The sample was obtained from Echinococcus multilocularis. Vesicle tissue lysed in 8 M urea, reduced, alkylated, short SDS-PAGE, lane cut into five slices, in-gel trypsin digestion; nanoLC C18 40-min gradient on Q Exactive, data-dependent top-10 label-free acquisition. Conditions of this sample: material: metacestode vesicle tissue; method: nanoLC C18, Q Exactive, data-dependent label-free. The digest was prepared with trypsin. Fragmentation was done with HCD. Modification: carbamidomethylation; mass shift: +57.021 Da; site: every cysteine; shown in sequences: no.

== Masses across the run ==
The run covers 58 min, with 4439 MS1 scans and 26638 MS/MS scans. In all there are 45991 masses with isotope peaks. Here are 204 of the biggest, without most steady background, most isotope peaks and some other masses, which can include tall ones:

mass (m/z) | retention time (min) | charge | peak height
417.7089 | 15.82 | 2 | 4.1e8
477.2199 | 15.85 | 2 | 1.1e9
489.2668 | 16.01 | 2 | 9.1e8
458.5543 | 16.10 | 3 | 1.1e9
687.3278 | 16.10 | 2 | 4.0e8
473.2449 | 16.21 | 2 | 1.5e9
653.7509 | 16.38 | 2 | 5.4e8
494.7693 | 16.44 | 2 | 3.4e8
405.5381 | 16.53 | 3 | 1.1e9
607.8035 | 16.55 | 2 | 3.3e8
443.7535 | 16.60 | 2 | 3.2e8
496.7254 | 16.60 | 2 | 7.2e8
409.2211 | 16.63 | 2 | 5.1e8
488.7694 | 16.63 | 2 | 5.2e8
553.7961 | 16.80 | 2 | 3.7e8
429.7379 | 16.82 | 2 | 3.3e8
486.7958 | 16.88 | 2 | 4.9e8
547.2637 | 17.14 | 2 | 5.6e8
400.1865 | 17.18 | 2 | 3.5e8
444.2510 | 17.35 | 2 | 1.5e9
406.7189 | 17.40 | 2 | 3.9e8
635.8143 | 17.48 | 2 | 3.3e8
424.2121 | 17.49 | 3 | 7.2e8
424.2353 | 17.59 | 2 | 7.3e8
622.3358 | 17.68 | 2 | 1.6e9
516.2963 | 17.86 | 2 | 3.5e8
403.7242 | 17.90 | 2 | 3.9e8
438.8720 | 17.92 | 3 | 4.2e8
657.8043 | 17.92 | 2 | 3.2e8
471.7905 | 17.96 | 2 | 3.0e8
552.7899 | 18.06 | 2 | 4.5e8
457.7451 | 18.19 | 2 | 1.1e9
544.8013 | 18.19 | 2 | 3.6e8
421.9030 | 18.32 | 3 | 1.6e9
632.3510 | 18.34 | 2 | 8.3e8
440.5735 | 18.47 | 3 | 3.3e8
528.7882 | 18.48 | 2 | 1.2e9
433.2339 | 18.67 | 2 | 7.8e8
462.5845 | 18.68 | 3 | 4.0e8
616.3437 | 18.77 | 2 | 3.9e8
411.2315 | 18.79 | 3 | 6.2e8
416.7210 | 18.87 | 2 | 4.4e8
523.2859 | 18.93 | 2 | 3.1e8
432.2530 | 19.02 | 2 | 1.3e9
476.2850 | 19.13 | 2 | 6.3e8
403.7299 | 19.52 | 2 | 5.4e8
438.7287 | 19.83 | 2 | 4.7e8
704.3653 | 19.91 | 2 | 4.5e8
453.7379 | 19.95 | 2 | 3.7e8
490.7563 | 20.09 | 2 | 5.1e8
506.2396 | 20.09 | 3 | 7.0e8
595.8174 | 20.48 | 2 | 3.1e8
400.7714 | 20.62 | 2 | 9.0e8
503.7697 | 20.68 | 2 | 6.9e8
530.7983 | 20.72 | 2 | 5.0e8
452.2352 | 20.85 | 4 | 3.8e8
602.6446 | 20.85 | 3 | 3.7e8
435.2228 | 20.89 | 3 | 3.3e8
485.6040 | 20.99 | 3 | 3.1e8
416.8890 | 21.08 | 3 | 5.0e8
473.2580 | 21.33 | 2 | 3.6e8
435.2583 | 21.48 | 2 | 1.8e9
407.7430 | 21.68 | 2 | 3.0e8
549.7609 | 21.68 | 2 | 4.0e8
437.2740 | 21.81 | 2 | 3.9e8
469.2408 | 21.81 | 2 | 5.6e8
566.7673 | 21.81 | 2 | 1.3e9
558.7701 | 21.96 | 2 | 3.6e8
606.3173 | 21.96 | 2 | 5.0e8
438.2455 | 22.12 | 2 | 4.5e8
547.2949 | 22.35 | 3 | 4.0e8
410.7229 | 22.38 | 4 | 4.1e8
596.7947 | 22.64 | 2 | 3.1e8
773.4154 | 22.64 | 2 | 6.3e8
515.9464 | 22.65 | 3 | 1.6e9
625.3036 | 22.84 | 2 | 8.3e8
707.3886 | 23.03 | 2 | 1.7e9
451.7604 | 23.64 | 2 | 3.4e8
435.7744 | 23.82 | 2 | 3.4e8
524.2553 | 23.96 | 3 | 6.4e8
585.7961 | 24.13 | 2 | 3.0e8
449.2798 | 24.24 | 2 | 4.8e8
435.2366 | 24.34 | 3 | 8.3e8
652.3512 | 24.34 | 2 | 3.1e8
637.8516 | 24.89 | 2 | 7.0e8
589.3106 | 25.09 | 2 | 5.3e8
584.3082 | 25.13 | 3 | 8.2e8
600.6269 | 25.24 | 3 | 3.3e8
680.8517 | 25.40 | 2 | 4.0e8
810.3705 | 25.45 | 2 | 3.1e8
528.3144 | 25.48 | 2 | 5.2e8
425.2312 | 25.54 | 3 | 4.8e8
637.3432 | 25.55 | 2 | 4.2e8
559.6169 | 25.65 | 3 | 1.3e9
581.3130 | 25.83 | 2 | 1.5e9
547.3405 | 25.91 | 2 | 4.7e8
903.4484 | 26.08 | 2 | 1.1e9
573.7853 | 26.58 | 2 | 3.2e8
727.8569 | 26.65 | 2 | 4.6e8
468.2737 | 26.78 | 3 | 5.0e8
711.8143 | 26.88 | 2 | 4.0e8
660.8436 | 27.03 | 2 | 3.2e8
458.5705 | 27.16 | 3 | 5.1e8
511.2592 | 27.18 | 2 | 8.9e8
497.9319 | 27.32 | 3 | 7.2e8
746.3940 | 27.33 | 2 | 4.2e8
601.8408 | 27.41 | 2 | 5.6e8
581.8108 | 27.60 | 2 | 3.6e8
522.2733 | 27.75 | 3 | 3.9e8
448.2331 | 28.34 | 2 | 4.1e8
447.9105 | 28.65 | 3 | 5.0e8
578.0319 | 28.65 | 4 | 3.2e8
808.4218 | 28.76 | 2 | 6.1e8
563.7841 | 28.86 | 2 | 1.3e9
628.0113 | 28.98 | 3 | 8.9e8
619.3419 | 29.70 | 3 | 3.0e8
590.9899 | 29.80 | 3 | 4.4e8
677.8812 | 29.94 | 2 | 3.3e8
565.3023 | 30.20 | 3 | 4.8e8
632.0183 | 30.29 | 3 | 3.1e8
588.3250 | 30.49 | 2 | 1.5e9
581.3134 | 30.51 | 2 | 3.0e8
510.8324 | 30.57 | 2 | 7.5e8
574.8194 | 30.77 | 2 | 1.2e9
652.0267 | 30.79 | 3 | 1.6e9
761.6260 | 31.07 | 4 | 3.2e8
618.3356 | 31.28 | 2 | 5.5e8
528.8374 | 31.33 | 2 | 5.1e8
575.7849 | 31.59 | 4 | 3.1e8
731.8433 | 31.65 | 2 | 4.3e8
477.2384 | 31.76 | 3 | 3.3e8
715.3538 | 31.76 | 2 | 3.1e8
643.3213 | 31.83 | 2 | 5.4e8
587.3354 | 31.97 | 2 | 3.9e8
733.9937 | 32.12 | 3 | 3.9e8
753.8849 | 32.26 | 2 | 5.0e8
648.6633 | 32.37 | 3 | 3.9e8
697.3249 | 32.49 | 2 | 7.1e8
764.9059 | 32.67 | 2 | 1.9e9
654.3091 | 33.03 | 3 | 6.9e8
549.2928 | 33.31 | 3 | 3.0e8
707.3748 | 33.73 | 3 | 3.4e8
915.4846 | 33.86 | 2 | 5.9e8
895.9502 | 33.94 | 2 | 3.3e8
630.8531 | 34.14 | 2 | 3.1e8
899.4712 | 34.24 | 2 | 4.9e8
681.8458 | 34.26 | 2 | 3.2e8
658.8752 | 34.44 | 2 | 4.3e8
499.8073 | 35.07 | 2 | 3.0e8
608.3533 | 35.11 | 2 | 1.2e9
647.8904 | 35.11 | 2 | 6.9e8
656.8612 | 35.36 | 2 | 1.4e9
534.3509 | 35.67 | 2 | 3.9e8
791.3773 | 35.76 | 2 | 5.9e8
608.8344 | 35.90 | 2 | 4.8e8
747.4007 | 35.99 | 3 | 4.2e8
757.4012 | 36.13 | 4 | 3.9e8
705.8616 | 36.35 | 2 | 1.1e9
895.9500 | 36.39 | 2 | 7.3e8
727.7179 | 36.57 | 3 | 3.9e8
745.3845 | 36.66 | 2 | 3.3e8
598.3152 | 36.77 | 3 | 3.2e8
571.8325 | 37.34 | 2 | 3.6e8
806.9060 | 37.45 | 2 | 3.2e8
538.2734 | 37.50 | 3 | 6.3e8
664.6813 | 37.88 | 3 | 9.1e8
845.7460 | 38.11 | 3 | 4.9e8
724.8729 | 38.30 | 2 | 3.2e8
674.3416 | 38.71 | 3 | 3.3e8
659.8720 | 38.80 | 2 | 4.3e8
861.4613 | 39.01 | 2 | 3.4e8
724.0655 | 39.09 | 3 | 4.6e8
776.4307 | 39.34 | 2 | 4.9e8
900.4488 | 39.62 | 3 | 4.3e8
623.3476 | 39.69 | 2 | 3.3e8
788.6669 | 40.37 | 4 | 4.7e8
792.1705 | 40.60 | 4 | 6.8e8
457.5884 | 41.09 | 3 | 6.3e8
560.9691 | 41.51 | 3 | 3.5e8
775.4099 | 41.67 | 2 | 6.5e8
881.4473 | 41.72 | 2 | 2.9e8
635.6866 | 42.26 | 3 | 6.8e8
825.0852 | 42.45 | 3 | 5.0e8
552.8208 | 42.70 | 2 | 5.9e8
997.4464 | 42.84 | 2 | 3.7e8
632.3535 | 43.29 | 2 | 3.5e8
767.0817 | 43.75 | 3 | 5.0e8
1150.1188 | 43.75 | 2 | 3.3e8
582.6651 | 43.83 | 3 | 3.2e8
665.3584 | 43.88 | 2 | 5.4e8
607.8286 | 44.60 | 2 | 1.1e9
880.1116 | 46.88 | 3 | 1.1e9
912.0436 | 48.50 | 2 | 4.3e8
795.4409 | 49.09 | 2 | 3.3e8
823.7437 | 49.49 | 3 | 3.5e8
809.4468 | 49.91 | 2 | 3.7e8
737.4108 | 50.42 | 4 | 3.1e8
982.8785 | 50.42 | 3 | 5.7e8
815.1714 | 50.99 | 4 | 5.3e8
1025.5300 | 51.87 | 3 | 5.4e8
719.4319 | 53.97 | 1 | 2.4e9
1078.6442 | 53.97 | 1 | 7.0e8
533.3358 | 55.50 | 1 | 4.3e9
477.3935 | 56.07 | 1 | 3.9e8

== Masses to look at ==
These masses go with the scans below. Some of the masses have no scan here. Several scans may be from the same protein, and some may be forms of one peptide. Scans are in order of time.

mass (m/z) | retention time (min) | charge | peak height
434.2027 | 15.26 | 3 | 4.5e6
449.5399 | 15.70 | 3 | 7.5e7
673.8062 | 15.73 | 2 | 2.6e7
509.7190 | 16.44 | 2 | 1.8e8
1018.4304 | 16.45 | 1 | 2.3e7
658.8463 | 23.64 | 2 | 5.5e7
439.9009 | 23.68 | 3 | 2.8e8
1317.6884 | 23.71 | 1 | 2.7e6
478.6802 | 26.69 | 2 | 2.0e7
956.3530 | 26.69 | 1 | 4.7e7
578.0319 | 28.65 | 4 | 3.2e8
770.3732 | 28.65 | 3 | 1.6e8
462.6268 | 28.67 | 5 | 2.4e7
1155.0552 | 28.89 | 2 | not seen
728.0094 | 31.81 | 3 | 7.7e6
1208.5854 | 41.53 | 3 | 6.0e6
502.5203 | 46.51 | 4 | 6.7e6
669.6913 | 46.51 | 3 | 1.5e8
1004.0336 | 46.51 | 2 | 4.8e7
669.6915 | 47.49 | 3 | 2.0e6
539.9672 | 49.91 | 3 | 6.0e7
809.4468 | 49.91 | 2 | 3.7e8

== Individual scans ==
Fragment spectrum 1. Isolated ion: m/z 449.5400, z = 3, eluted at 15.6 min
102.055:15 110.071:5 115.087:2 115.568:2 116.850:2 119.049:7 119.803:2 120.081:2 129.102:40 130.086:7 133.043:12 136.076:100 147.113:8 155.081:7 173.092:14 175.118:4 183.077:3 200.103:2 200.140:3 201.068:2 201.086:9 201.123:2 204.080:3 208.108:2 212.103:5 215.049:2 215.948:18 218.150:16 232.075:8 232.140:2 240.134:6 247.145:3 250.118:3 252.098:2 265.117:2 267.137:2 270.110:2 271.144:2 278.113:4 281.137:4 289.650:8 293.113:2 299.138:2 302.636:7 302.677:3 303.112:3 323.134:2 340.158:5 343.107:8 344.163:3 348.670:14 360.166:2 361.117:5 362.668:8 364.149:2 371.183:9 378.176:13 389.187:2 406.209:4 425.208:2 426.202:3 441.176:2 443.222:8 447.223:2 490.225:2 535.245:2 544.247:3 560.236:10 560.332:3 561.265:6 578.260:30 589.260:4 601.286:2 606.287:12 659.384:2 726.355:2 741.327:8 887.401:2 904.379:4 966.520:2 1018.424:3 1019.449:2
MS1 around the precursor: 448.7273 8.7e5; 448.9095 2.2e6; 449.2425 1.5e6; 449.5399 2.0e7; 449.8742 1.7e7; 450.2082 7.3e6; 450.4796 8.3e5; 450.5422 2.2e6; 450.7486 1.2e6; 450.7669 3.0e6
Top hit: AEKNYYEACAK
How sure: 99%
Source protein: Endophilin B1 (EmuJ_000550800, A0A068Y7A4)
Marked peaks: imm E = 102.06 | y1-H2O = 129.10 | y1-NH3 = 130.09 | imm C(cam) = 133.04 | imm Y = 136.08 | y1 = 147.11 | a2 = 173.09 | b2-H2O = 183.08 | y2-H2O = 200.14 | b2 = 201.09 | y2-NH3 = 201.12 | int AC-CO = 204.08 | y2 = 218.15 | int AC = 232.08 | int NY-CO = 250.12 | int YE-CO = 265.12 | int NY = 278.11 | int YE = 293.11 | int ACA = 303.11 | int EAC-H2O = 343.11 | y3-H2O = 360.17 | int EAC = 361.12 | int YEA = 364.15 | y3 = 378.18 | int KNY = 406.21 | b4-H2O = 425.21 | b4-NH3 = 426.20 | int NYY = 441.18 | b4 = 443.22 | y5 = 578.26 | b5-NH3 = 589.26 | b5 = 606.29 | y6 = 741.33 | y7 = 904.38 | y8 = 1018.42

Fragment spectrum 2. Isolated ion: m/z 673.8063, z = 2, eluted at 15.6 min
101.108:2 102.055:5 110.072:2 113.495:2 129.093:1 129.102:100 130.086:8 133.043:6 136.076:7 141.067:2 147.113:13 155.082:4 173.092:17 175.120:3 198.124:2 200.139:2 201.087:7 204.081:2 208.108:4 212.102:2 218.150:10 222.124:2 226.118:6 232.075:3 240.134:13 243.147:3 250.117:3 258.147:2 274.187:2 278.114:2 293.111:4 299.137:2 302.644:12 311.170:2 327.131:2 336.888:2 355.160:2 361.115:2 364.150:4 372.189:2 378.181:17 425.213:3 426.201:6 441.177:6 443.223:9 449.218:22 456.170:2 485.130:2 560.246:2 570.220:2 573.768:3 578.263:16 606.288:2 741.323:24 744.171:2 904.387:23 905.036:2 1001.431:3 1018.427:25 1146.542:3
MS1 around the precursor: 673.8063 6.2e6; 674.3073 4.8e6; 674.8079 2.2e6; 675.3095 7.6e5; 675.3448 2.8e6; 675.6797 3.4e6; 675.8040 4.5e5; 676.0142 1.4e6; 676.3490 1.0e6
Same neutral mass as scan 1, at another charge and at about the same time. Shared peaks include that scan's b5, y1, y2, y3, y5, y6, y7 and y8.
Top hit: AEKNYYEACAK
How sure: 99%
Source protein: Endophilin B1 (EmuJ_000550800, A0A068Y7A4)
Marked peaks: imm K = 101.11 | imm E = 102.06 | y1-H2O = 129.10 | y1-NH3 = 130.09 | imm C(cam) = 133.04 | imm Y = 136.08 | y1 = 147.11 | a2 = 173.09 | y2-H2O = 200.14 | b2 = 201.09 | int AC-CO = 204.08 | y2 = 218.15 | int AC = 232.08 | int EK-H2O = 240.13 | int KN = 243.15 | int NY-CO = 250.12 | int EK = 258.15 | int NY = 278.11 | int YE = 293.11 | b3-H2O = 311.17 | int EAC = 361.12 | int YEA = 364.15 | int EKN = 372.19 | y3 = 378.18 | b4-H2O = 425.21 | b4-NH3 = 426.20 | int NYY = 441.18 | b4 = 443.22 | y4 = 449.22 | y5-H2O = 560.25 | int NYYE = 570.22 | y9^2+ = 573.77 | y5 = 578.26 | b5 = 606.29 | y6 = 741.32 | y7 = 904.39 | y8 = 1018.43

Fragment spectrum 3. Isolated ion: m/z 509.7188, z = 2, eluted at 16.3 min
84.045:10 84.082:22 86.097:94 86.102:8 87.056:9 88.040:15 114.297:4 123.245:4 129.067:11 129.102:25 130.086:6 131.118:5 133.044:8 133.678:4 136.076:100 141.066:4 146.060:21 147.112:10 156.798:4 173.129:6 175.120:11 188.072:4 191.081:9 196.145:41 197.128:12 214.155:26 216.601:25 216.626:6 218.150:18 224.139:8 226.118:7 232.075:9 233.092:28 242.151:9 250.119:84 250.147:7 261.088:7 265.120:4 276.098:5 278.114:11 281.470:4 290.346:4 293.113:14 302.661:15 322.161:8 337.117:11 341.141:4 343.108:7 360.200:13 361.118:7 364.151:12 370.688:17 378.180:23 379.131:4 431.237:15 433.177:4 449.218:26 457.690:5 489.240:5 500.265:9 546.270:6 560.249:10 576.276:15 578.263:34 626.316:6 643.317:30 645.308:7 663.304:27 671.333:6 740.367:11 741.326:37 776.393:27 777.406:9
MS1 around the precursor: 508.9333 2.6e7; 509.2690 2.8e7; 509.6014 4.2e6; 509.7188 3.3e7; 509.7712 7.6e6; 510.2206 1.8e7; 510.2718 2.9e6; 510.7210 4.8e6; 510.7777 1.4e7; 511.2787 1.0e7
Against scan 2, this peptide measures about 328.17 Da lighter. Recurring here: scan 2's y1, y2, y3, y4, y5 and y6. Shifted by that mass: scan 2's b5 to 278.11 (b2 here).
Top hit: NYYEACAK
How sure: 99%
Source protein: Endophilin B1 (EmuJ_000550800, A0A068Y7A4)
Marked peaks: imm E-H2O = 84.05 | imm K-NH3 = 84.08 | a1 = 87.06 | y1-H2O = 129.10 | y1-NH3 = 130.09 | imm C(cam) = 133.04 | imm Y = 136.08 | y1 = 147.11 | y4-NH3^2+ = 216.60 | y2 = 218.15 | a2 = 250.12 | b2-NH3 = 261.09 | b2 = 278.11 | int EAC-H2O = 343.11 | int EAC = 361.12 | int YEA = 364.15 | y3 = 378.18 | y4 = 449.22 | y5-H2O = 560.25 | y5 = 578.26 | y6 = 741.33

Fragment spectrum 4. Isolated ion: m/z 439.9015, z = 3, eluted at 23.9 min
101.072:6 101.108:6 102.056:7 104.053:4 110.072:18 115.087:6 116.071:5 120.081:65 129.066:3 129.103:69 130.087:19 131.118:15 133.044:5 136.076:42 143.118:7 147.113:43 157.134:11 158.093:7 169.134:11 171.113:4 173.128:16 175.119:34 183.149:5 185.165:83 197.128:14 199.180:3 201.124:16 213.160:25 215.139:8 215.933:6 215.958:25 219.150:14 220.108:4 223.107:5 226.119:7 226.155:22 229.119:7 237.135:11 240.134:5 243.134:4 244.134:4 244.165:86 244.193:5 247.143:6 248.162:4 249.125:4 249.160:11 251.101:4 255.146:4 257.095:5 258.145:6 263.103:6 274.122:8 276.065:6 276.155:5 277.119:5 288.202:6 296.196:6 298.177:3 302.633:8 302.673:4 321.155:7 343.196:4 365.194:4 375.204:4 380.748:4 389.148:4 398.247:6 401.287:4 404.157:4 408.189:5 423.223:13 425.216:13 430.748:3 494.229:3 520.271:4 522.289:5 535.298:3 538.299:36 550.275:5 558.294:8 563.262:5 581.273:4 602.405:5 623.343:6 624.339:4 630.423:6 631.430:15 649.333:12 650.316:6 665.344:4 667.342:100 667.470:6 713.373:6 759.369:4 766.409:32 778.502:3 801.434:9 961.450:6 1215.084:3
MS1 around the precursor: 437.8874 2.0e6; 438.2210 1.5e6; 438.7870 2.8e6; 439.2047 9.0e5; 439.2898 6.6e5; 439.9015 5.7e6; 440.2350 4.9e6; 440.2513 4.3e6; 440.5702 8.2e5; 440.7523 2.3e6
Top hit: VHQESLTVFEK with an M+1 precursor
How sure: 99%
Source protein: Endophilin B1 (EmuJ_000550800, A0A068Y7A4)
Marked peaks: imm Q = 101.07 | imm K = 101.11 | imm E = 102.06 | imm H = 110.07 | imm F = 120.08 | y1-H2O = 129.10 | y1-NH3 = 130.09 | y1 = 147.11 | b2 = 237.14 | y2-H2O = 258.15 | y2 = 276.16 | b3 = 365.19 | y3 = 423.22 | b4 = 494.23 | y4 = 522.29 | b5-H2O = 563.26 | b5 = 581.27 | y5 = 623.34

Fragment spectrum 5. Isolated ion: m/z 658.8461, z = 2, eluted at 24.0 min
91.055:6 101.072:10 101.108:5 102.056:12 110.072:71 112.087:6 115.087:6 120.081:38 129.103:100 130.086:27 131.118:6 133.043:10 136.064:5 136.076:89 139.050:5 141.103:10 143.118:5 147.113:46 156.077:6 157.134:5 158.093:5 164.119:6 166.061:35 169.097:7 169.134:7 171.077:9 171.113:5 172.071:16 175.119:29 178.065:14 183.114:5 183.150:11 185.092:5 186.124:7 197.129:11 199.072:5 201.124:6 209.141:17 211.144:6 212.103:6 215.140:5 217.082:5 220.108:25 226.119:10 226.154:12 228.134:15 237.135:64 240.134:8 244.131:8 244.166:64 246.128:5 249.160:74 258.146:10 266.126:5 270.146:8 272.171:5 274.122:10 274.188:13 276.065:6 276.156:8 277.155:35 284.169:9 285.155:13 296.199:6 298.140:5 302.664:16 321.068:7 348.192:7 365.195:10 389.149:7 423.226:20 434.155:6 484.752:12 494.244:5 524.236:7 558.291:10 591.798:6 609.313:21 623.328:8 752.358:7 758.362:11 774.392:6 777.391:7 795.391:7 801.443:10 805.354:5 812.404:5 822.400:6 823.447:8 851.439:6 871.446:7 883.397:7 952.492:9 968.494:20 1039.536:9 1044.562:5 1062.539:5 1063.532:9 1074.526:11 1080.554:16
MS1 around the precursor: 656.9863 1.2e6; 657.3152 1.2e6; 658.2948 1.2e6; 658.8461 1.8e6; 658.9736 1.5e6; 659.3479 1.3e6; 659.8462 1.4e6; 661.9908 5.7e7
Top hit: VHQESLTVFEK
How sure: 99%
Source protein: Endophilin B1 (EmuJ_000550800, A0A068Y7A4)
Marked peaks: imm Q = 101.07 | imm K = 101.11 | imm E = 102.06 | imm H = 110.07 | imm F = 120.08 | y1-H2O = 129.10 | y1-NH3 = 130.09 | y1 = 147.11 | a2 = 209.14 | b2 = 237.14 | y2-H2O = 258.15 | y2 = 276.16 | int TVF = 348.19 | b3 = 365.20 | y3 = 423.23 | b4 = 494.24 | y10^2+ = 609.31 | y5 = 623.33 | b7-H2O = 777.39 | b7 = 795.39 | y7 = 823.45 | y8 = 952.49 | y9-H2O = 1062.54 | y9-NH3 = 1063.53 | y9 = 1080.55

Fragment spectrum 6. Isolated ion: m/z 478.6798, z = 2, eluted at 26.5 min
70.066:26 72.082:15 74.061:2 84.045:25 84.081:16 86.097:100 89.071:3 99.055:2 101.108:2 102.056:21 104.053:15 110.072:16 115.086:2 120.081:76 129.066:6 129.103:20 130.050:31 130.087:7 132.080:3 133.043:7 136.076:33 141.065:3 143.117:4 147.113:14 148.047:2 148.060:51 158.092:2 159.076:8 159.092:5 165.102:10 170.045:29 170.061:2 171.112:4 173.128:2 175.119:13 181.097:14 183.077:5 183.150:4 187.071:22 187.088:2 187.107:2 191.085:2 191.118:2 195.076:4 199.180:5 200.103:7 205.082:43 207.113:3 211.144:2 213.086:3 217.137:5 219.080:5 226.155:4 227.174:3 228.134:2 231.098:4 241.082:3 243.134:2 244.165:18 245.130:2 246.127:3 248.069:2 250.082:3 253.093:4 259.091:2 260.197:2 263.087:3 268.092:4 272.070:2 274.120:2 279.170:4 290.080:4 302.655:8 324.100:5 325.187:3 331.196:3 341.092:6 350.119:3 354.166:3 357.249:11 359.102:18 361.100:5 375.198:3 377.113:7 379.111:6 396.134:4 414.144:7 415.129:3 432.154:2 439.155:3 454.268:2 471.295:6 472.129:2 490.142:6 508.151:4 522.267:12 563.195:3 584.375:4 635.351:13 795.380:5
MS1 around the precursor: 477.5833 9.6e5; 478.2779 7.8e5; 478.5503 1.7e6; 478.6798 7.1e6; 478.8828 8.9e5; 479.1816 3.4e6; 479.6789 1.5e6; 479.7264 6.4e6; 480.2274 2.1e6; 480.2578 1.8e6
Top hit: ECSMMLGE
How sure: 99%
Source protein: Endophilin B1 (EmuJ_000550800, A0A068Y7A4)
Marked peaks: imm E-H2O = 84.05 | imm L/I = 86.10 | a1 = 102.06 | imm M = 104.05 | y1-H2O = 130.05 | imm C(cam) = 133.04 | y1 = 148.06 | y2-H2O = 187.07 | y2 = 205.08 | b2-H2O = 272.07 | b2 = 290.08 | int SMM = 350.12 | b3-H2O = 359.10 | int CSM-H2O = 361.10 | b3 = 377.11 | int CSM = 379.11 | b4-H2O = 490.14 | b4 = 508.15

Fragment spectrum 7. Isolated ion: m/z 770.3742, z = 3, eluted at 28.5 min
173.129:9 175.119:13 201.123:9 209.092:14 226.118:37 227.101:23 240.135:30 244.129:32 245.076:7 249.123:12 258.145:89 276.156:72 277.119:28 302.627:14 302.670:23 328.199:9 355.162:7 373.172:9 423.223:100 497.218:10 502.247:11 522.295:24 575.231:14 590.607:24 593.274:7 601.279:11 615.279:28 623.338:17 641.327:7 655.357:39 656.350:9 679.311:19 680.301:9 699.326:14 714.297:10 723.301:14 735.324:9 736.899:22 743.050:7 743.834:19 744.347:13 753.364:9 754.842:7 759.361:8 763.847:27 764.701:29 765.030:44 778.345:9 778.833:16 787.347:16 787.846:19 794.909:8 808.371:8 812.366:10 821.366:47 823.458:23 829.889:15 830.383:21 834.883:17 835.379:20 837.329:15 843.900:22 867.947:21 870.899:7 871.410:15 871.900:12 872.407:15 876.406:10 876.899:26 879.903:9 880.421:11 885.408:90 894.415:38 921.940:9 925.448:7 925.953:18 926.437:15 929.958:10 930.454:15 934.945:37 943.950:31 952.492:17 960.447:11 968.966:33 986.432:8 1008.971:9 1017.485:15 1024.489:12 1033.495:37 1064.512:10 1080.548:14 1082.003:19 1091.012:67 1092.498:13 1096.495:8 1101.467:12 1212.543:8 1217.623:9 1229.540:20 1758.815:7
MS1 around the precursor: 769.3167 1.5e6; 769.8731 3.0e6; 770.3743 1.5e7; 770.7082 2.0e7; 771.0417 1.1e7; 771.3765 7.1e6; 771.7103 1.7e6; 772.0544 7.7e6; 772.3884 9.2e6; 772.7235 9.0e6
Against scan 5, this peptide measures about 992.42 Da heavier. Shared peaks include that scan's y2, y3, y5, y7, y8 and y9. Shifted by that mass: that scan's b2 to 1229.54 (b10 here).
Top hit: KDESDFDRVHQESLTVFEK
How sure: 99%
Source protein: Endophilin B1 (EmuJ_000550800, A0A068Y7A4)
Marked peaks: int SL-CO = 173.13 | int SL = 201.12 | b2-H2O = 226.12 | b2-NH3 = 227.10 | b2 = 244.13 | int DE = 245.08 | int FE-CO = 249.12 | y2-H2O = 258.15 | y2 = 276.16 | int FE = 277.12 | b3-H2O = 355.16 | b3 = 373.17 | y3 = 423.22 | b8^2+ = 497.22 | y4 = 522.30 | b5 = 575.23 | b10^2+ = 615.28 | y5 = 623.34 | b11^2+ = 679.31 | b12-NH3^2+ = 735.32 | y12^2+ = 736.90 | b12^2+ = 743.83 | parent-NH3^3+ = 764.70 | parent-NH3^3+ M+1 = 765.03 | b13-H2O^2+ = 778.35 | b13-NH3^2+ = 778.83 | b13^2+ = 787.35 | b13^2+ M+1 = 787.85 | y7 = 823.46 | b14-H2O^2+ = 834.88 | b14-NH3^2+ = 835.38 | b7 = 837.33 | b14^2+ = 843.90 | y14^2+ = 867.95 | b15-H2O^2+ = 885.41 | b15^2+ = 894.42 | y15^2+ = 925.45 | b16-H2O^2+ = 934.95 | b16^2+ = 943.95 | y8 = 952.49 | y16-NH3^2+ = 960.45 | y16^2+ = 968.97 | b17-NH3^2+ = 1008.97 | b17^2+ = 1017.49 | y17-H2O^2+ = 1024.49 | y17^2+ = 1033.50 | y9 = 1080.55 | b18^2+ = 1082.00 | y18^2+ = 1091.01 | b9 = 1092.50 | b10-NH3 = 1212.54 | y10 = 1217.62 | b10 = 1229.54

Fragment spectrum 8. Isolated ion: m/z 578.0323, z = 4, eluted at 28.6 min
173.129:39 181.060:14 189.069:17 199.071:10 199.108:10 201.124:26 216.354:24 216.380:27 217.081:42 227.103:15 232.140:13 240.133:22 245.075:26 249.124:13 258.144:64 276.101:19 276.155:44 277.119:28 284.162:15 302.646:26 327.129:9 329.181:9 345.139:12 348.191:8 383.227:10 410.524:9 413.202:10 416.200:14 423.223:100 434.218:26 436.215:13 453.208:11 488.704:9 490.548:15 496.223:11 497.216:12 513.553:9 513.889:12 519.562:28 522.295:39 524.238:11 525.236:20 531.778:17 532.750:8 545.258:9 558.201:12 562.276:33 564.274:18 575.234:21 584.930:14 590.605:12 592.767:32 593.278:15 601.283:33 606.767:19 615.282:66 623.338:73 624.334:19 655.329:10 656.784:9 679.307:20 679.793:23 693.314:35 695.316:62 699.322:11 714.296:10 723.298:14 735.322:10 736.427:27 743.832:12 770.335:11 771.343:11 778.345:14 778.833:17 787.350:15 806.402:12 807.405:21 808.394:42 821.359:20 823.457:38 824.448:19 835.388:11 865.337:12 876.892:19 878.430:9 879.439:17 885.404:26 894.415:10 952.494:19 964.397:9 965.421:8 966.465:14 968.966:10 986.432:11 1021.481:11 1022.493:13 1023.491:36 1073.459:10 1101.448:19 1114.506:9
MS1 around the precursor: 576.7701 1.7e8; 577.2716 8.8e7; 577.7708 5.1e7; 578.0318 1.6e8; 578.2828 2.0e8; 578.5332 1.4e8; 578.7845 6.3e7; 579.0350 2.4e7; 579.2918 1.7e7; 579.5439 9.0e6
The same neutral mass as scan 7, in a different charge state and at about the same time. Shared peaks include that scan's b15^2+, y2, y3, y4, y5, y7, y8 and y16^2+.
Top hit: KDESDFDRVHQESLTVFEK
How sure: 99%
Source protein: Endophilin B1 (EmuJ_000550800, A0A068Y7A4)
Marked peaks: b2-NH3 = 227.10 | y2-H2O = 258.14 | y2 = 276.16 | int QES-H2O = 327.13 | int QES = 345.14 | int TVF = 348.19 | b10^3+ = 410.52 | y3 = 423.22 | b11^3+ = 453.21 | b8-NH3^2+ = 488.70 | b12^3+ = 496.22 | b8^2+ = 497.22 | y4 = 522.30 | b13^3+ = 525.24 | y9-H2O^2+ = 531.78 | b5-NH3 = 558.20 | b5 = 575.23 | b10-NH3^2+ = 606.77 | b10^2+ = 615.28 | y5 = 623.34 | b11^2+ = 679.31 | b12-NH3^2+ = 735.32 | y6 = 736.43 | b12^2+ = 743.83 | b13-H2O^2+ = 778.35 | b13-NH3^2+ = 778.83 | b13^2+ = 787.35 | y7 = 823.46 | b14-NH3^2+ = 835.39 | b15-H2O^2+ = 885.40 | b15^2+ = 894.42 | y8 = 952.49 | y16^2+ = 968.97

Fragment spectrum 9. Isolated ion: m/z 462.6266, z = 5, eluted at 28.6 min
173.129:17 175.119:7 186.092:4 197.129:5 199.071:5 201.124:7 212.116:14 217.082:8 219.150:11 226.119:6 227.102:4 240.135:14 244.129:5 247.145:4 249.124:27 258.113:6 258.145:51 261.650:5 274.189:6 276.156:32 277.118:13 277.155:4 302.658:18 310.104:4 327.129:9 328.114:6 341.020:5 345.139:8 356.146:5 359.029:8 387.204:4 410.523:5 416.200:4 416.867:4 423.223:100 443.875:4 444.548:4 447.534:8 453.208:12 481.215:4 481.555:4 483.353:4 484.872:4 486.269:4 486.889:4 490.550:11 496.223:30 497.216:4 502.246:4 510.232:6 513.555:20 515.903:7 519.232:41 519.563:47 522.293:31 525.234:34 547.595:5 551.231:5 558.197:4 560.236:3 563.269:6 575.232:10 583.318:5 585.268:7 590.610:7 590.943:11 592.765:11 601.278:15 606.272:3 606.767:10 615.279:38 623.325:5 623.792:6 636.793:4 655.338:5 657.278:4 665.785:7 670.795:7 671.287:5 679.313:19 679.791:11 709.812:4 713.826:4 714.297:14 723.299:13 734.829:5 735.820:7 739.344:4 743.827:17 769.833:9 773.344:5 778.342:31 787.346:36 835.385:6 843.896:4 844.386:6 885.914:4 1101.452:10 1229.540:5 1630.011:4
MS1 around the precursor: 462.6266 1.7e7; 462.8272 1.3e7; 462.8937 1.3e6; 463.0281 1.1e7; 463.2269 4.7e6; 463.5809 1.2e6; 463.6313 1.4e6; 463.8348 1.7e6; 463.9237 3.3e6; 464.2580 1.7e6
The same neutral mass as scan 8, at another charge and at about the same time. Shared peaks include that scan's b11^3+, b12^2+, b12^3+, b13^2+, b13^3+, y2, y3 and y4.
Top hit: KDESDFDRVHQESLTVFEK
How sure: 99%
Source protein: Endophilin B1 (EmuJ_000550800, A0A068Y7A4)
Marked peaks: int SL-CO = 173.13 | int ES-H2O = 199.07 | int SL = 201.12 | y3^2+ = 212.12 | int ES = 217.08 | int VF-CO = 219.15 | b2-H2O = 226.12 | b2-NH3 = 227.10 | b2 = 244.13 | int VF = 247.15 | int FE-CO = 249.12 | y2-H2O = 258.15 | y4^2+ = 261.65 | y2 = 276.16 | int FE = 277.12 | int QES-H2O = 327.13 | int QES = 345.14 | b3-NH3 = 356.15 | b10^3+ = 410.52 | y3 = 423.22 | b11^3+ = 453.21 | b12^3+ = 496.22 | b8^2+ = 497.22 | y4 = 522.29 | b13^3+ = 525.23 | b5-NH3 = 558.20 | b5 = 575.23 | b10-H2O^2+ = 606.27 | b10-NH3^2+ = 606.77 | b10^2+ = 615.28 | b11-NH3^2+ = 670.80 | b11^2+ = 679.31 | b12-H2O^2+ = 734.83 | b12^2+ = 743.83 | b13-H2O^2+ = 778.34 | b13^2+ = 787.35 | b14-NH3^2+ = 835.39 | b14^2+ = 843.90 | b15-NH3^2+ = 885.91 | b10 = 1229.54

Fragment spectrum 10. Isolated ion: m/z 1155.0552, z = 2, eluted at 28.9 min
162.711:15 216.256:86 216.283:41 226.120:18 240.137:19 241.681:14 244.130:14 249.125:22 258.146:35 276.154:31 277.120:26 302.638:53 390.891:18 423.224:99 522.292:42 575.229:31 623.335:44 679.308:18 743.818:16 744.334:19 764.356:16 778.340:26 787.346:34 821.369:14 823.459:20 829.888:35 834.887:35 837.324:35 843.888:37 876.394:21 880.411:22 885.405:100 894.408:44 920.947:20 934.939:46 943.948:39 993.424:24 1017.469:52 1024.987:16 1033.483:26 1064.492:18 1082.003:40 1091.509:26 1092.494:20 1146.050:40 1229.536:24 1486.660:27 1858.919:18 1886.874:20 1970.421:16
The same neutral mass as scan 9, at another charge and at about the same time. The peaks in common include that scan's b10, b11^2+, b12^2+, b13^2+, b14^2+, y2, y3 and y4.
Top hit: KDESDFDRVHQESLTVFEK
How sure: 99%
Source protein: Endophilin B1 (EmuJ_000550800, A0A068Y7A4)
Marked peaks: b2-H2O = 226.12 | b2 = 244.13 | int FE-CO = 249.13 | y2-H2O = 258.15 | y2 = 276.15 | int FE = 277.12 | y3 = 423.22 | y4 = 522.29 | b5 = 575.23 | y5 = 623.34 | b11^2+ = 679.31 | b12^2+ = 743.82 | b13-H2O^2+ = 778.34 | b13^2+ = 787.35 | y7 = 823.46 | b14-H2O^2+ = 834.89 | b7 = 837.32 | b14^2+ = 843.89 | b15-H2O^2+ = 885.41 | b15^2+ = 894.41 | b16-H2O^2+ = 934.94 | b16^2+ = 943.95 | b8 = 993.42 | b17^2+ = 1017.47 | y17-NH3^2+ = 1024.99 | y17^2+ = 1033.48 | a9 = 1064.49 | b18^2+ = 1082.00 | b9 = 1092.49 | parent-H2O^2+ = 1146.05 | b10 = 1229.54 | b12 = 1486.66 | b16 = 1886.87

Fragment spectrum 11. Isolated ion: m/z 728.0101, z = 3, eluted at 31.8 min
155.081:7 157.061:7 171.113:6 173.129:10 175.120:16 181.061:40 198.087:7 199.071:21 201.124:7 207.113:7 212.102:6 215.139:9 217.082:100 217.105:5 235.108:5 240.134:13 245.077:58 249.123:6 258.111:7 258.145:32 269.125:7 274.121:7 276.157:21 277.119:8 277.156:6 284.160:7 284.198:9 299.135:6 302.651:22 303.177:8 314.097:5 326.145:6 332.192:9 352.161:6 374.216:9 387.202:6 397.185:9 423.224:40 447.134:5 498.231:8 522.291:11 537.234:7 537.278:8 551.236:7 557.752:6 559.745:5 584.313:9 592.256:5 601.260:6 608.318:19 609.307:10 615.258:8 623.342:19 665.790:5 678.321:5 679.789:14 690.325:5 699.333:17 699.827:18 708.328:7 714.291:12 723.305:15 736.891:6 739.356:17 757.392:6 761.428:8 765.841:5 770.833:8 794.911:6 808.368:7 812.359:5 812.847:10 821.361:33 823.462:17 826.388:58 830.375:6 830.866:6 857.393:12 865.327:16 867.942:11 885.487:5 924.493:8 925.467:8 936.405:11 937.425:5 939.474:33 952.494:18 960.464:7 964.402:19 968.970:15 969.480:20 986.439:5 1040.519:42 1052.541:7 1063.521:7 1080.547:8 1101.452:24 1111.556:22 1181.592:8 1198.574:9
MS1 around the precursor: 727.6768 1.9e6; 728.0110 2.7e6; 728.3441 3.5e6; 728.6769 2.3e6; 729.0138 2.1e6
Top hit: DESDFDRVHQESLTVFEK with an M+1 precursor
How sure: 99%
Source protein: Endophilin B1 (EmuJ_000550800, A0A068Y7A4)
Marked peaks: int SL-CO = 173.13 | int SL = 201.12 | int LT = 215.14 | a2 = 217.08 | b2 = 245.08 | int FE-CO = 249.12 | y2-H2O = 258.15 | y2 = 276.16 | int FE = 277.12 | b3-H2O = 314.10 | y3 = 423.22 | b4 = 447.13 | y4 = 522.29 | b9^2+ = 551.24 | y10^2+ = 609.31 | b10^2+ = 615.26 | y5 = 623.34 | b11^2+ = 679.79 | b12-H2O^2+ = 714.29 | b12^2+ = 723.31 | y12^2+ = 736.89 | b13-H2O^2+ = 770.83 | b14-H2O^2+ = 821.36 | y7 = 823.46 | b14^2+ = 830.38 | b7 = 865.33 | y14^2+ = 867.94 | y15^2+ = 925.47 | a8 = 936.41 | y8 = 952.49 | y16-NH3^2+ = 960.46 | b8 = 964.40 | y16^2+ = 968.97 | y16^2+ M+1 = 969.48 | y9-NH3 = 1063.52 | y9 = 1080.55 | b9 = 1101.45

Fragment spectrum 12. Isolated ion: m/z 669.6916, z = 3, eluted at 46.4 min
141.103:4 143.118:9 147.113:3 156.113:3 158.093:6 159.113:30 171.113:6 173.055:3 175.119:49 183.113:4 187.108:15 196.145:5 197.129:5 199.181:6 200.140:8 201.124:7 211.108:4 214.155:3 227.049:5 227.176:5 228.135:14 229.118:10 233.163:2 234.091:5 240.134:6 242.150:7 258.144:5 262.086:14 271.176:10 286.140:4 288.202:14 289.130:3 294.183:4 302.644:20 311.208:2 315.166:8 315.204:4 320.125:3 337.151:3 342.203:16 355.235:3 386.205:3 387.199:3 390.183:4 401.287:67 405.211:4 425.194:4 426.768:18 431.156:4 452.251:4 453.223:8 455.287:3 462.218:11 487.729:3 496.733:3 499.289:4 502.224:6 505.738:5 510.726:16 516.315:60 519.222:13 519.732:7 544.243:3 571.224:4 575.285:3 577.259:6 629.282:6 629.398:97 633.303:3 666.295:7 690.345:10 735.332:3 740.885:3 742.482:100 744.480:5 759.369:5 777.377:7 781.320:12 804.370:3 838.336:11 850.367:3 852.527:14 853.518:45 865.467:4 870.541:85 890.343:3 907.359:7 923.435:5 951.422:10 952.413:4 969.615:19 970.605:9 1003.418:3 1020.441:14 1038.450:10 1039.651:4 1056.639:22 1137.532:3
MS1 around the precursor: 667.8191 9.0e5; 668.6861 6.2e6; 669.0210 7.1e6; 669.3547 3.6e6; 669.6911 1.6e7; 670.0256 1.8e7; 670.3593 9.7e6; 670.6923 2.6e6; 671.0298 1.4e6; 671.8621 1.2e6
Top hit: TCKEFDGLSVQLLDLIR
How sure: 99%
Source protein: Endophilin B1 (EmuJ_000550800, A0A068Y7A4)
Marked peaks: int GL-CO = 143.12 | y1-NH3 = 158.09 | int SV-CO = 159.11 | int GL = 171.11 | int DG = 173.06 | y1 = 175.12 | int LS-H2O = 183.11 | int SV = 187.11 | int LL-CO = 199.18 | int VQ-CO = 200.14 | int LS = 201.12 | int QL-CO = 214.16 | int LL = 227.18 | int VQ = 228.14 | int LD = 229.12 | a2 = 234.09 | int KE-H2O = 240.13 | int QL = 242.15 | int KE = 258.14 | b2 = 262.09 | y2-NH3 = 271.18 | int DGL = 286.14 | y2 = 288.20 | int CK = 289.13 | int SVQ = 315.17 | y5^2+ = 315.20 | int FDG = 320.13 | int LLD = 342.20 | int QLL = 355.24 | b3 = 390.18 | y3 = 401.29 | int KEF = 405.21 | y7-H2O^2+ = 426.77 | int LLDL = 455.29 | y4-NH3 = 499.29 | b9-H2O^2+ = 510.73 | y4 = 516.32 | b4 = 519.22 | b9^2+ = 519.73 | y5 = 629.40 | b11^2+ = 633.30 | b5 = 666.30 | y6 = 742.48 | b6 = 781.32 | b7 = 838.34 | y7-H2O = 852.53 | y7-NH3 = 853.52 | y7 = 870.54 | a8 = 923.44 | b8 = 951.42 | y8 = 969.62 | b9-H2O = 1020.44 | b9 = 1038.45 | y9 = 1056.64 | b10 = 1137.53

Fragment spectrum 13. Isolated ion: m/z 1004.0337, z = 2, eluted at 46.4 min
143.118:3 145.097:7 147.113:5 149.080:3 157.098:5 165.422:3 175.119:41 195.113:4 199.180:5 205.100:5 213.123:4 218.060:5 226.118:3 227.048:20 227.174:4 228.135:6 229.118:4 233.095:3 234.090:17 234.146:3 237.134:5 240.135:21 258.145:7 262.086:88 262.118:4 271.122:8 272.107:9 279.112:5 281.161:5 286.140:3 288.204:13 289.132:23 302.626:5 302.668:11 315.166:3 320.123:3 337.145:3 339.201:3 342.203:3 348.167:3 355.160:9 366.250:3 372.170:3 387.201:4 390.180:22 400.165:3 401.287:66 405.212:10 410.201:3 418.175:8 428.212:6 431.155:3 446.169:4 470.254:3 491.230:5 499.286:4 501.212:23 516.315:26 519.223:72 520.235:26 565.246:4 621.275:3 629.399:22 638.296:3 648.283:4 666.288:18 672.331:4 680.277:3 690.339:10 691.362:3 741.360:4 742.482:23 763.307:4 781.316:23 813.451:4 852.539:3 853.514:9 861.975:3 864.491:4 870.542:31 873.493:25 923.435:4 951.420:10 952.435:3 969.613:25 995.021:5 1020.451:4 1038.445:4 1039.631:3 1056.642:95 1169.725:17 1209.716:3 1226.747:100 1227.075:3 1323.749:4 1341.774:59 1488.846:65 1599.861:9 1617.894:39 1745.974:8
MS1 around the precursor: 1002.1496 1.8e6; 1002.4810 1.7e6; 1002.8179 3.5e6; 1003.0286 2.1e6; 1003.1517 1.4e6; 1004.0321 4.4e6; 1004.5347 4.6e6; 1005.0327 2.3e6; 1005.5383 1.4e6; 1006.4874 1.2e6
Same neutral mass as scan 12, at another charge and at about the same time. Recurring here: that scan's y2, y3, y4, y5, y6, y7, y8 and y9.
Top hit: TCKEFDGLSVQLLDLIR
How sure: 99%
Source protein: Endophilin B1 (EmuJ_000550800, A0A068Y7A4)
Marked peaks: y1 = 175.12 | int LL-CO = 199.18 | int LL = 227.17 | int VQ = 228.14 | int LD = 229.12 | a2 = 234.09 | int KE-H2O = 240.14 | int KE = 258.15 | b2 = 262.09 | int DGL = 286.14 | y2 = 288.20 | int CK = 289.13 | int SVQ = 315.17 | int FDG = 320.12 | int LLD = 342.20 | b3-H2O = 372.17 | int KEF-H2O = 387.20 | b3 = 390.18 | int CKE-H2O = 400.17 | y3 = 401.29 | int KEF = 405.21 | int CKE = 418.18 | a4 = 491.23 | y4-NH3 = 499.29 | b4-H2O = 501.21 | y4 = 516.32 | b4 = 519.22 | int CKEF = 565.25 | y5 = 629.40 | a5 = 638.30 | b5-H2O = 648.28 | b5 = 666.29 | y6 = 742.48 | b6-H2O = 763.31 | b6 = 781.32 | y7-H2O = 852.54 | y7-NH3 = 853.51 | y15-H2O^2+ = 864.49 | y7 = 870.54 | y15^2+ = 873.49 | a8 = 923.44 | b8 = 951.42 | y8 = 969.61 | parent-H2O^2+ = 995.02 | b9-H2O = 1020.45 | y9 = 1056.64 | y10 = 1169.73 | y11-NH3 = 1209.72 | y11 = 1226.75 | y12 = 1341.77 | y13 = 1488.85 | y14-H2O = 1599.86 | y14 = 1617.89 | y15 = 1745.97

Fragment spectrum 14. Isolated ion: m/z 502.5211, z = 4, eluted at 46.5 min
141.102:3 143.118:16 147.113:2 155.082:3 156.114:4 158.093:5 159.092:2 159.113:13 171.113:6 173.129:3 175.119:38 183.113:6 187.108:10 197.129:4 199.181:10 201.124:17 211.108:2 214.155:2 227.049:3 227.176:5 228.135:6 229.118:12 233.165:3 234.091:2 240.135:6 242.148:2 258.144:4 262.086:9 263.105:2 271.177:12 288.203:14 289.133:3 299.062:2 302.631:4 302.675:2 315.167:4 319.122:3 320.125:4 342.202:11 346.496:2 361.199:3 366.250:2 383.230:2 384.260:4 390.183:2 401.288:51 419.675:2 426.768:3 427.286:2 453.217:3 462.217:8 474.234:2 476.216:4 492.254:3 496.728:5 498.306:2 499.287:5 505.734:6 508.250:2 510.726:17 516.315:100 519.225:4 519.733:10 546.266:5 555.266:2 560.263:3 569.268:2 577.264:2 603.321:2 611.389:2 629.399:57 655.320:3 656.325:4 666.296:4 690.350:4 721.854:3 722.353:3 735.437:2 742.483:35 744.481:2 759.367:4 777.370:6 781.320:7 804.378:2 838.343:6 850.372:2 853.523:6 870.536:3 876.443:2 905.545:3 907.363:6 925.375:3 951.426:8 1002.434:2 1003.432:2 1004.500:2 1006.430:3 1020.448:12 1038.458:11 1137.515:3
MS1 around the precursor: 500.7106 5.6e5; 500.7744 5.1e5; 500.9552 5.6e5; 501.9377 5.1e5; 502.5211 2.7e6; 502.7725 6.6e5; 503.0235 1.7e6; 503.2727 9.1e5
The same neutral mass as scan 12, at another charge and at about the same time. Recurring here: scan 12's b9^2+, y1, y2, y3, y4, y5, y6 and y7.
Top hit: TCKEFDGLSVQLLDLIR
How sure: 99%
Source protein: Endophilin B1 (EmuJ_000550800, A0A068Y7A4)
Marked peaks: int GL-CO = 143.12 | y1-NH3 = 158.09 | int SV-CO = 159.11 | int GL = 171.11 | int LS-CO = 173.13 | y1 = 175.12 | int LS-H2O = 183.11 | int SV = 187.11 | int LL-CO = 199.18 | int LS = 201.12 | int QL-CO = 214.16 | int LL = 227.18 | int VQ = 228.14 | int LD = 229.12 | a2 = 234.09 | int KE-H2O = 240.14 | int QL = 242.15 | int KE = 258.14 | b2 = 262.09 | int FD = 263.11 | y2-NH3 = 271.18 | y2 = 288.20 | int CK = 289.13 | int SVQ = 315.17 | int FDG = 320.13 | int LLD = 342.20 | y3-NH3 = 384.26 | b3 = 390.18 | y3 = 401.29 | b7^2+ = 419.68 | y7-H2O^2+ = 426.77 | b8^2+ = 476.22 | y4-H2O = 498.31 | y4-NH3 = 499.29 | b9-H2O^2+ = 510.73 | y4 = 516.32 | b4 = 519.23 | b9^2+ = 519.73 | b10-H2O^2+ = 560.26 | b10^2+ = 569.27 | y5-H2O = 611.39 | y5 = 629.40 | b5 = 666.30 | y6 = 742.48 | b6 = 781.32 | b7 = 838.34 | y7-NH3 = 853.52 | y7 = 870.54 | b8 = 951.43 | b9-H2O = 1020.45 | b9 = 1038.46

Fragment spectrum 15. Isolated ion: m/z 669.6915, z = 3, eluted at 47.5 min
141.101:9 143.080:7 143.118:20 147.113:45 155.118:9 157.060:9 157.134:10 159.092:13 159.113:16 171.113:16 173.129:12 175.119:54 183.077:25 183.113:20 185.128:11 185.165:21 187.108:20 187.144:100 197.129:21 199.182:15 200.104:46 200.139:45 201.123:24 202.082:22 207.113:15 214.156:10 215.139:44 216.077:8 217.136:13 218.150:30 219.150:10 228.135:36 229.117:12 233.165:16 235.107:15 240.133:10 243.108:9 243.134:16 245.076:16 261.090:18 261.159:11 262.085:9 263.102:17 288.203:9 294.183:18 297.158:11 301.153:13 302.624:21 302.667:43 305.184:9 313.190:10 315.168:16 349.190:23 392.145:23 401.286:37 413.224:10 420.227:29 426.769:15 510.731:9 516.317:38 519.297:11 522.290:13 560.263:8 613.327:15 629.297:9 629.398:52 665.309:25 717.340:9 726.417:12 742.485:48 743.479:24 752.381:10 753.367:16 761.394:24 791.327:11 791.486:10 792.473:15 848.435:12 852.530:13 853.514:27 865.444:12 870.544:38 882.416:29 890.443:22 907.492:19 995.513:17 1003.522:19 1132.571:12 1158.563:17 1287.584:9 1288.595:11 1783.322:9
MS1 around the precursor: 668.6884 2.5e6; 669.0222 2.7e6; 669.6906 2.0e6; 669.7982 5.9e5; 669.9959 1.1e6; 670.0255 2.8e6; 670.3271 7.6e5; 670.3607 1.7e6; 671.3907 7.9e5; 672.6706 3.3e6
Same neutral mass as scan 13, in a different charge state. Shared peaks include scan 13's b2, y1, y2, y3, y4, y5, y6 and y7.
Top hit: TCKEFDGLSVQLLDLIR
How sure: 99%
Source protein: Endophilin B1 (EmuJ_000550800, A0A068Y7A4)
Marked peaks: y1 = 175.12 | b2 = 262.09 | y2 = 288.20 | y3 = 401.29 | y7-H2O^2+ = 426.77 | b9-H2O^2+ = 510.73 | y4 = 516.32 | b10-H2O^2+ = 560.26 | y5 = 629.40 | y6 = 742.49 | y7-H2O = 852.53 | y7-NH3 = 853.51 | y7 = 870.54

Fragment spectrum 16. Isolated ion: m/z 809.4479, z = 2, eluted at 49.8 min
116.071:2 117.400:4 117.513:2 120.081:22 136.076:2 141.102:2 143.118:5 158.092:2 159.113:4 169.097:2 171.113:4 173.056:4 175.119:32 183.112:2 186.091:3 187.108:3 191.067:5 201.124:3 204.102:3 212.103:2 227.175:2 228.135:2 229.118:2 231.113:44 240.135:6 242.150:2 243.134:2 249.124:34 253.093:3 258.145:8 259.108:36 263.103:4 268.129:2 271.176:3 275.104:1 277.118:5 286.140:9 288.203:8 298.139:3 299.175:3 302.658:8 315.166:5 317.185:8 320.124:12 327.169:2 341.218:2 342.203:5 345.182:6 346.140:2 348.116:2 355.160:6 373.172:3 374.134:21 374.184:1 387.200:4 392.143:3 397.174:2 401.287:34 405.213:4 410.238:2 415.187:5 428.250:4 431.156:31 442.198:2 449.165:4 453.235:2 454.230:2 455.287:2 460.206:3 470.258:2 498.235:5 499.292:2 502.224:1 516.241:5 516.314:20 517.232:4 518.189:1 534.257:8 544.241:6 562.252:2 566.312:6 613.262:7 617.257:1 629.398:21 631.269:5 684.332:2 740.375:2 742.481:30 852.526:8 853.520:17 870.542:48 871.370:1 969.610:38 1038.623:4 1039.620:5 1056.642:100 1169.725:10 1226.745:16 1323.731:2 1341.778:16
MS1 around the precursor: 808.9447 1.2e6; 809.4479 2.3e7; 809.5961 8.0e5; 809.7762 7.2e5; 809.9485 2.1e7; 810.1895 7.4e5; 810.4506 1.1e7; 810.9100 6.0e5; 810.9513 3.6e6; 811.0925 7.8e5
Against scan 15, the neutral mass is about 389.17 Da lighter. Recurring here: that scan's y1, y2, y3, y4, y5, y6 and y7.
Top hit: EFDGLSVQLLDLIR
How sure: 99%
Source protein: Endophilin B1 (EmuJ_000550800, A0A068Y7A4)
Marked peaks: imm F = 120.08 | int GL-CO = 143.12 | y1-NH3 = 158.09 | int SV-CO = 159.11 | int SV-H2O = 169.10 | int GL = 171.11 | int DG = 173.06 | y1 = 175.12 | int LS-H2O = 183.11 | int SV = 187.11 | int LS = 201.12 | int LL = 227.18 | int VQ = 228.14 | int LD = 229.12 | int GLS-H2O = 240.14 | int QL = 242.15 | a2 = 249.12 | int GLS = 258.15 | b2-H2O = 259.11 | int FD = 263.10 | y2-NH3 = 271.18 | b2 = 277.12 | int DGL = 286.14 | y2 = 288.20 | int SVQ = 315.17 | int FDG = 320.12 | int VQL = 341.22 | int LLD = 342.20 | int DGLS = 373.17 | b3-H2O = 374.13 | b3 = 392.14 | y3 = 401.29 | int LSVQ = 428.25 | b4-H2O = 431.16 | b4 = 449.17 | int LLDL = 455.29 | int QLLD = 470.26 | y4-NH3 = 499.29 | y4 = 516.31 | a5 = 534.26 | b5-H2O = 544.24 | b5 = 562.25 | y5 = 629.40 | b6-H2O = 631.27 | y6 = 742.48 | y7-H2O = 852.53 | y7-NH3 = 853.52 | y7 = 870.54 | y8 = 969.61 | y9-H2O = 1038.62 | y9-NH3 = 1039.62 | y9 = 1056.64 | y10 = 1169.73 | y11 = 1226.75 | y12 = 1341.78

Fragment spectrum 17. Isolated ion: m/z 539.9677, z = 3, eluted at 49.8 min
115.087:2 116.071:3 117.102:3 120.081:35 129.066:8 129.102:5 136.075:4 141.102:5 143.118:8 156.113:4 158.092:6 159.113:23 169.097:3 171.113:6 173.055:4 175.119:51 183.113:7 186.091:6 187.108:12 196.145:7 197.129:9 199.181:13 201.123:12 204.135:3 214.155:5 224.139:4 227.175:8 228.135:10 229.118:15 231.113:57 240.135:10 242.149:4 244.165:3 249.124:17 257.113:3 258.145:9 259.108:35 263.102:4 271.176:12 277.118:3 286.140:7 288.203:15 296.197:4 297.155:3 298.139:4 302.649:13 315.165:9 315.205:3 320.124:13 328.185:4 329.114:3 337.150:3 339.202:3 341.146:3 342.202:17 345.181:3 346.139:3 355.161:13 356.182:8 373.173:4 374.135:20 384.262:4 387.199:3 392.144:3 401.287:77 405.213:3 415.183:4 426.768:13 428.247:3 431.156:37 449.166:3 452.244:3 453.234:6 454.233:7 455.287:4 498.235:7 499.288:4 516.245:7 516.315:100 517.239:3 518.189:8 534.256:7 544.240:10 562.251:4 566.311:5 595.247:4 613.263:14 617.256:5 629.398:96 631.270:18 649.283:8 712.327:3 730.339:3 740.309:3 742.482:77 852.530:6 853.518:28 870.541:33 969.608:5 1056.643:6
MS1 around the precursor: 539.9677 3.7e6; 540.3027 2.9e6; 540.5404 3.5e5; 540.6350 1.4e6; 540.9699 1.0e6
Same neutral mass as scan 16, at another charge and at about the same time. Recurring here: scan 16's y2, y3, y4, y5, y6, y7, y8 and y9.
Top hit: EFDGLSVQLLDLIR
How sure: 99%
Source protein: Endophilin B1 (EmuJ_000550800, A0A068Y7A4)
Marked peaks: imm F = 120.08 | int GL-CO = 143.12 | y1-NH3 = 158.09 | int SV-CO = 159.11 | int SV-H2O = 169.10 | int GL = 171.11 | int DG = 173.06 | y1 = 175.12 | int LS-H2O = 183.11 | int SV = 187.11 | int LL-CO = 199.18 | int LS = 201.12 | int QL-CO = 214.16 | int LL = 227.18 | int VQ = 228.14 | int LD = 229.12 | int GLS-H2O = 240.14 | int QL = 242.15 | a2 = 249.12 | int GLS = 258.15 | b2-H2O = 259.11 | int FD = 263.10 | y2-NH3 = 271.18 | b2 = 277.12 | int DGL = 286.14 | y2 = 288.20 | int SVQ-H2O = 297.16 | int SVQ = 315.17 | y5^2+ = 315.21 | int FDG = 320.12 | int LLD = 342.20 | int DGLS = 373.17 | b3-H2O = 374.14 | y3-NH3 = 384.26 | b3 = 392.14 | y3 = 401.29 | y7-H2O^2+ = 426.77 | int LSVQ = 428.25 | b4-H2O = 431.16 | b4 = 449.17 | int LLDL = 455.29 | y4-NH3 = 499.29 | y4 = 516.32 | a5 = 534.26 | b5-H2O = 544.24 | b5 = 562.25 | y5 = 629.40 | b6-H2O = 631.27 | b6 = 649.28 | b7-H2O = 730.34 | y6 = 742.48 | y7-H2O = 852.53 | y7-NH3 = 853.52 | y7 = 870.54 | y8 = 969.61 | y9 = 1056.64

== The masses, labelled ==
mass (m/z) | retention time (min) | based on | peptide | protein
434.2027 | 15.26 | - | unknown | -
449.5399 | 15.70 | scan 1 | AEKNYYEACAK | Endophilin B1 (A0A068Y7A4)
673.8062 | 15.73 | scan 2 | AEKNYYEACAK | Endophilin B1 (A0A068Y7A4)
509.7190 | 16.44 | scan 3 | NYYEACAK | Endophilin B1 (A0A068Y7A4)
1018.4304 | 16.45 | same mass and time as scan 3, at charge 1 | NYYEACAK | Endophilin B1 (A0A068Y7A4)
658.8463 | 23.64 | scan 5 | VHQESLTVFEK | Endophilin B1 (A0A068Y7A4)
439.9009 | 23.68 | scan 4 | VHQESLTVFEK with an M+1 precursor | Endophilin B1 (A0A068Y7A4)
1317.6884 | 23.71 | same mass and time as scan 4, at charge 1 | VHQESLTVFEK with an M+1 precursor | Endophilin B1 (A0A068Y7A4)
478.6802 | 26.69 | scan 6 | ECSMMLGE | Endophilin B1 (A0A068Y7A4)
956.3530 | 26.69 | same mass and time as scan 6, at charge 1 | ECSMMLGE | Endophilin B1 (A0A068Y7A4)
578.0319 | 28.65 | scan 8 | KDESDFDRVHQESLTVFEK | Endophilin B1 (A0A068Y7A4)
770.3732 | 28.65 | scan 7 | KDESDFDRVHQESLTVFEK | Endophilin B1 (A0A068Y7A4)
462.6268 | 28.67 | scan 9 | KDESDFDRVHQESLTVFEK | Endophilin B1 (A0A068Y7A4)
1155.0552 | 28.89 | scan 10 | KDESDFDRVHQESLTVFEK | Endophilin B1 (A0A068Y7A4)
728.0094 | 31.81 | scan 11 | DESDFDRVHQESLTVFEK with an M+1 precursor | Endophilin B1 (A0A068Y7A4)
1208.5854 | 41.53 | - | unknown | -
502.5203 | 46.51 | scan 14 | TCKEFDGLSVQLLDLIR | Endophilin B1 (A0A068Y7A4)
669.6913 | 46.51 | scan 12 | TCKEFDGLSVQLLDLIR | Endophilin B1 (A0A068Y7A4)
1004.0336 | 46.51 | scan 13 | TCKEFDGLSVQLLDLIR | Endophilin B1 (A0A068Y7A4)
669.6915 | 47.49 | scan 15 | TCKEFDGLSVQLLDLIR | Endophilin B1 (A0A068Y7A4)
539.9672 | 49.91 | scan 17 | EFDGLSVQLLDLIR | Endophilin B1 (A0A068Y7A4)
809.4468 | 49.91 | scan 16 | EFDGLSVQLLDLIR | Endophilin B1 (A0A068Y7A4)

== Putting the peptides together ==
- Scans 1, 2, 3, 4, 5, 6, 7, 8, 9, 10, 11, 12, 13, 14, 15, 16 and 17: 8 peptides of Endophilin B1 (EmuJ_000550800, A0A068Y7A4). These scans cover residues 198-252 of its 252 residues.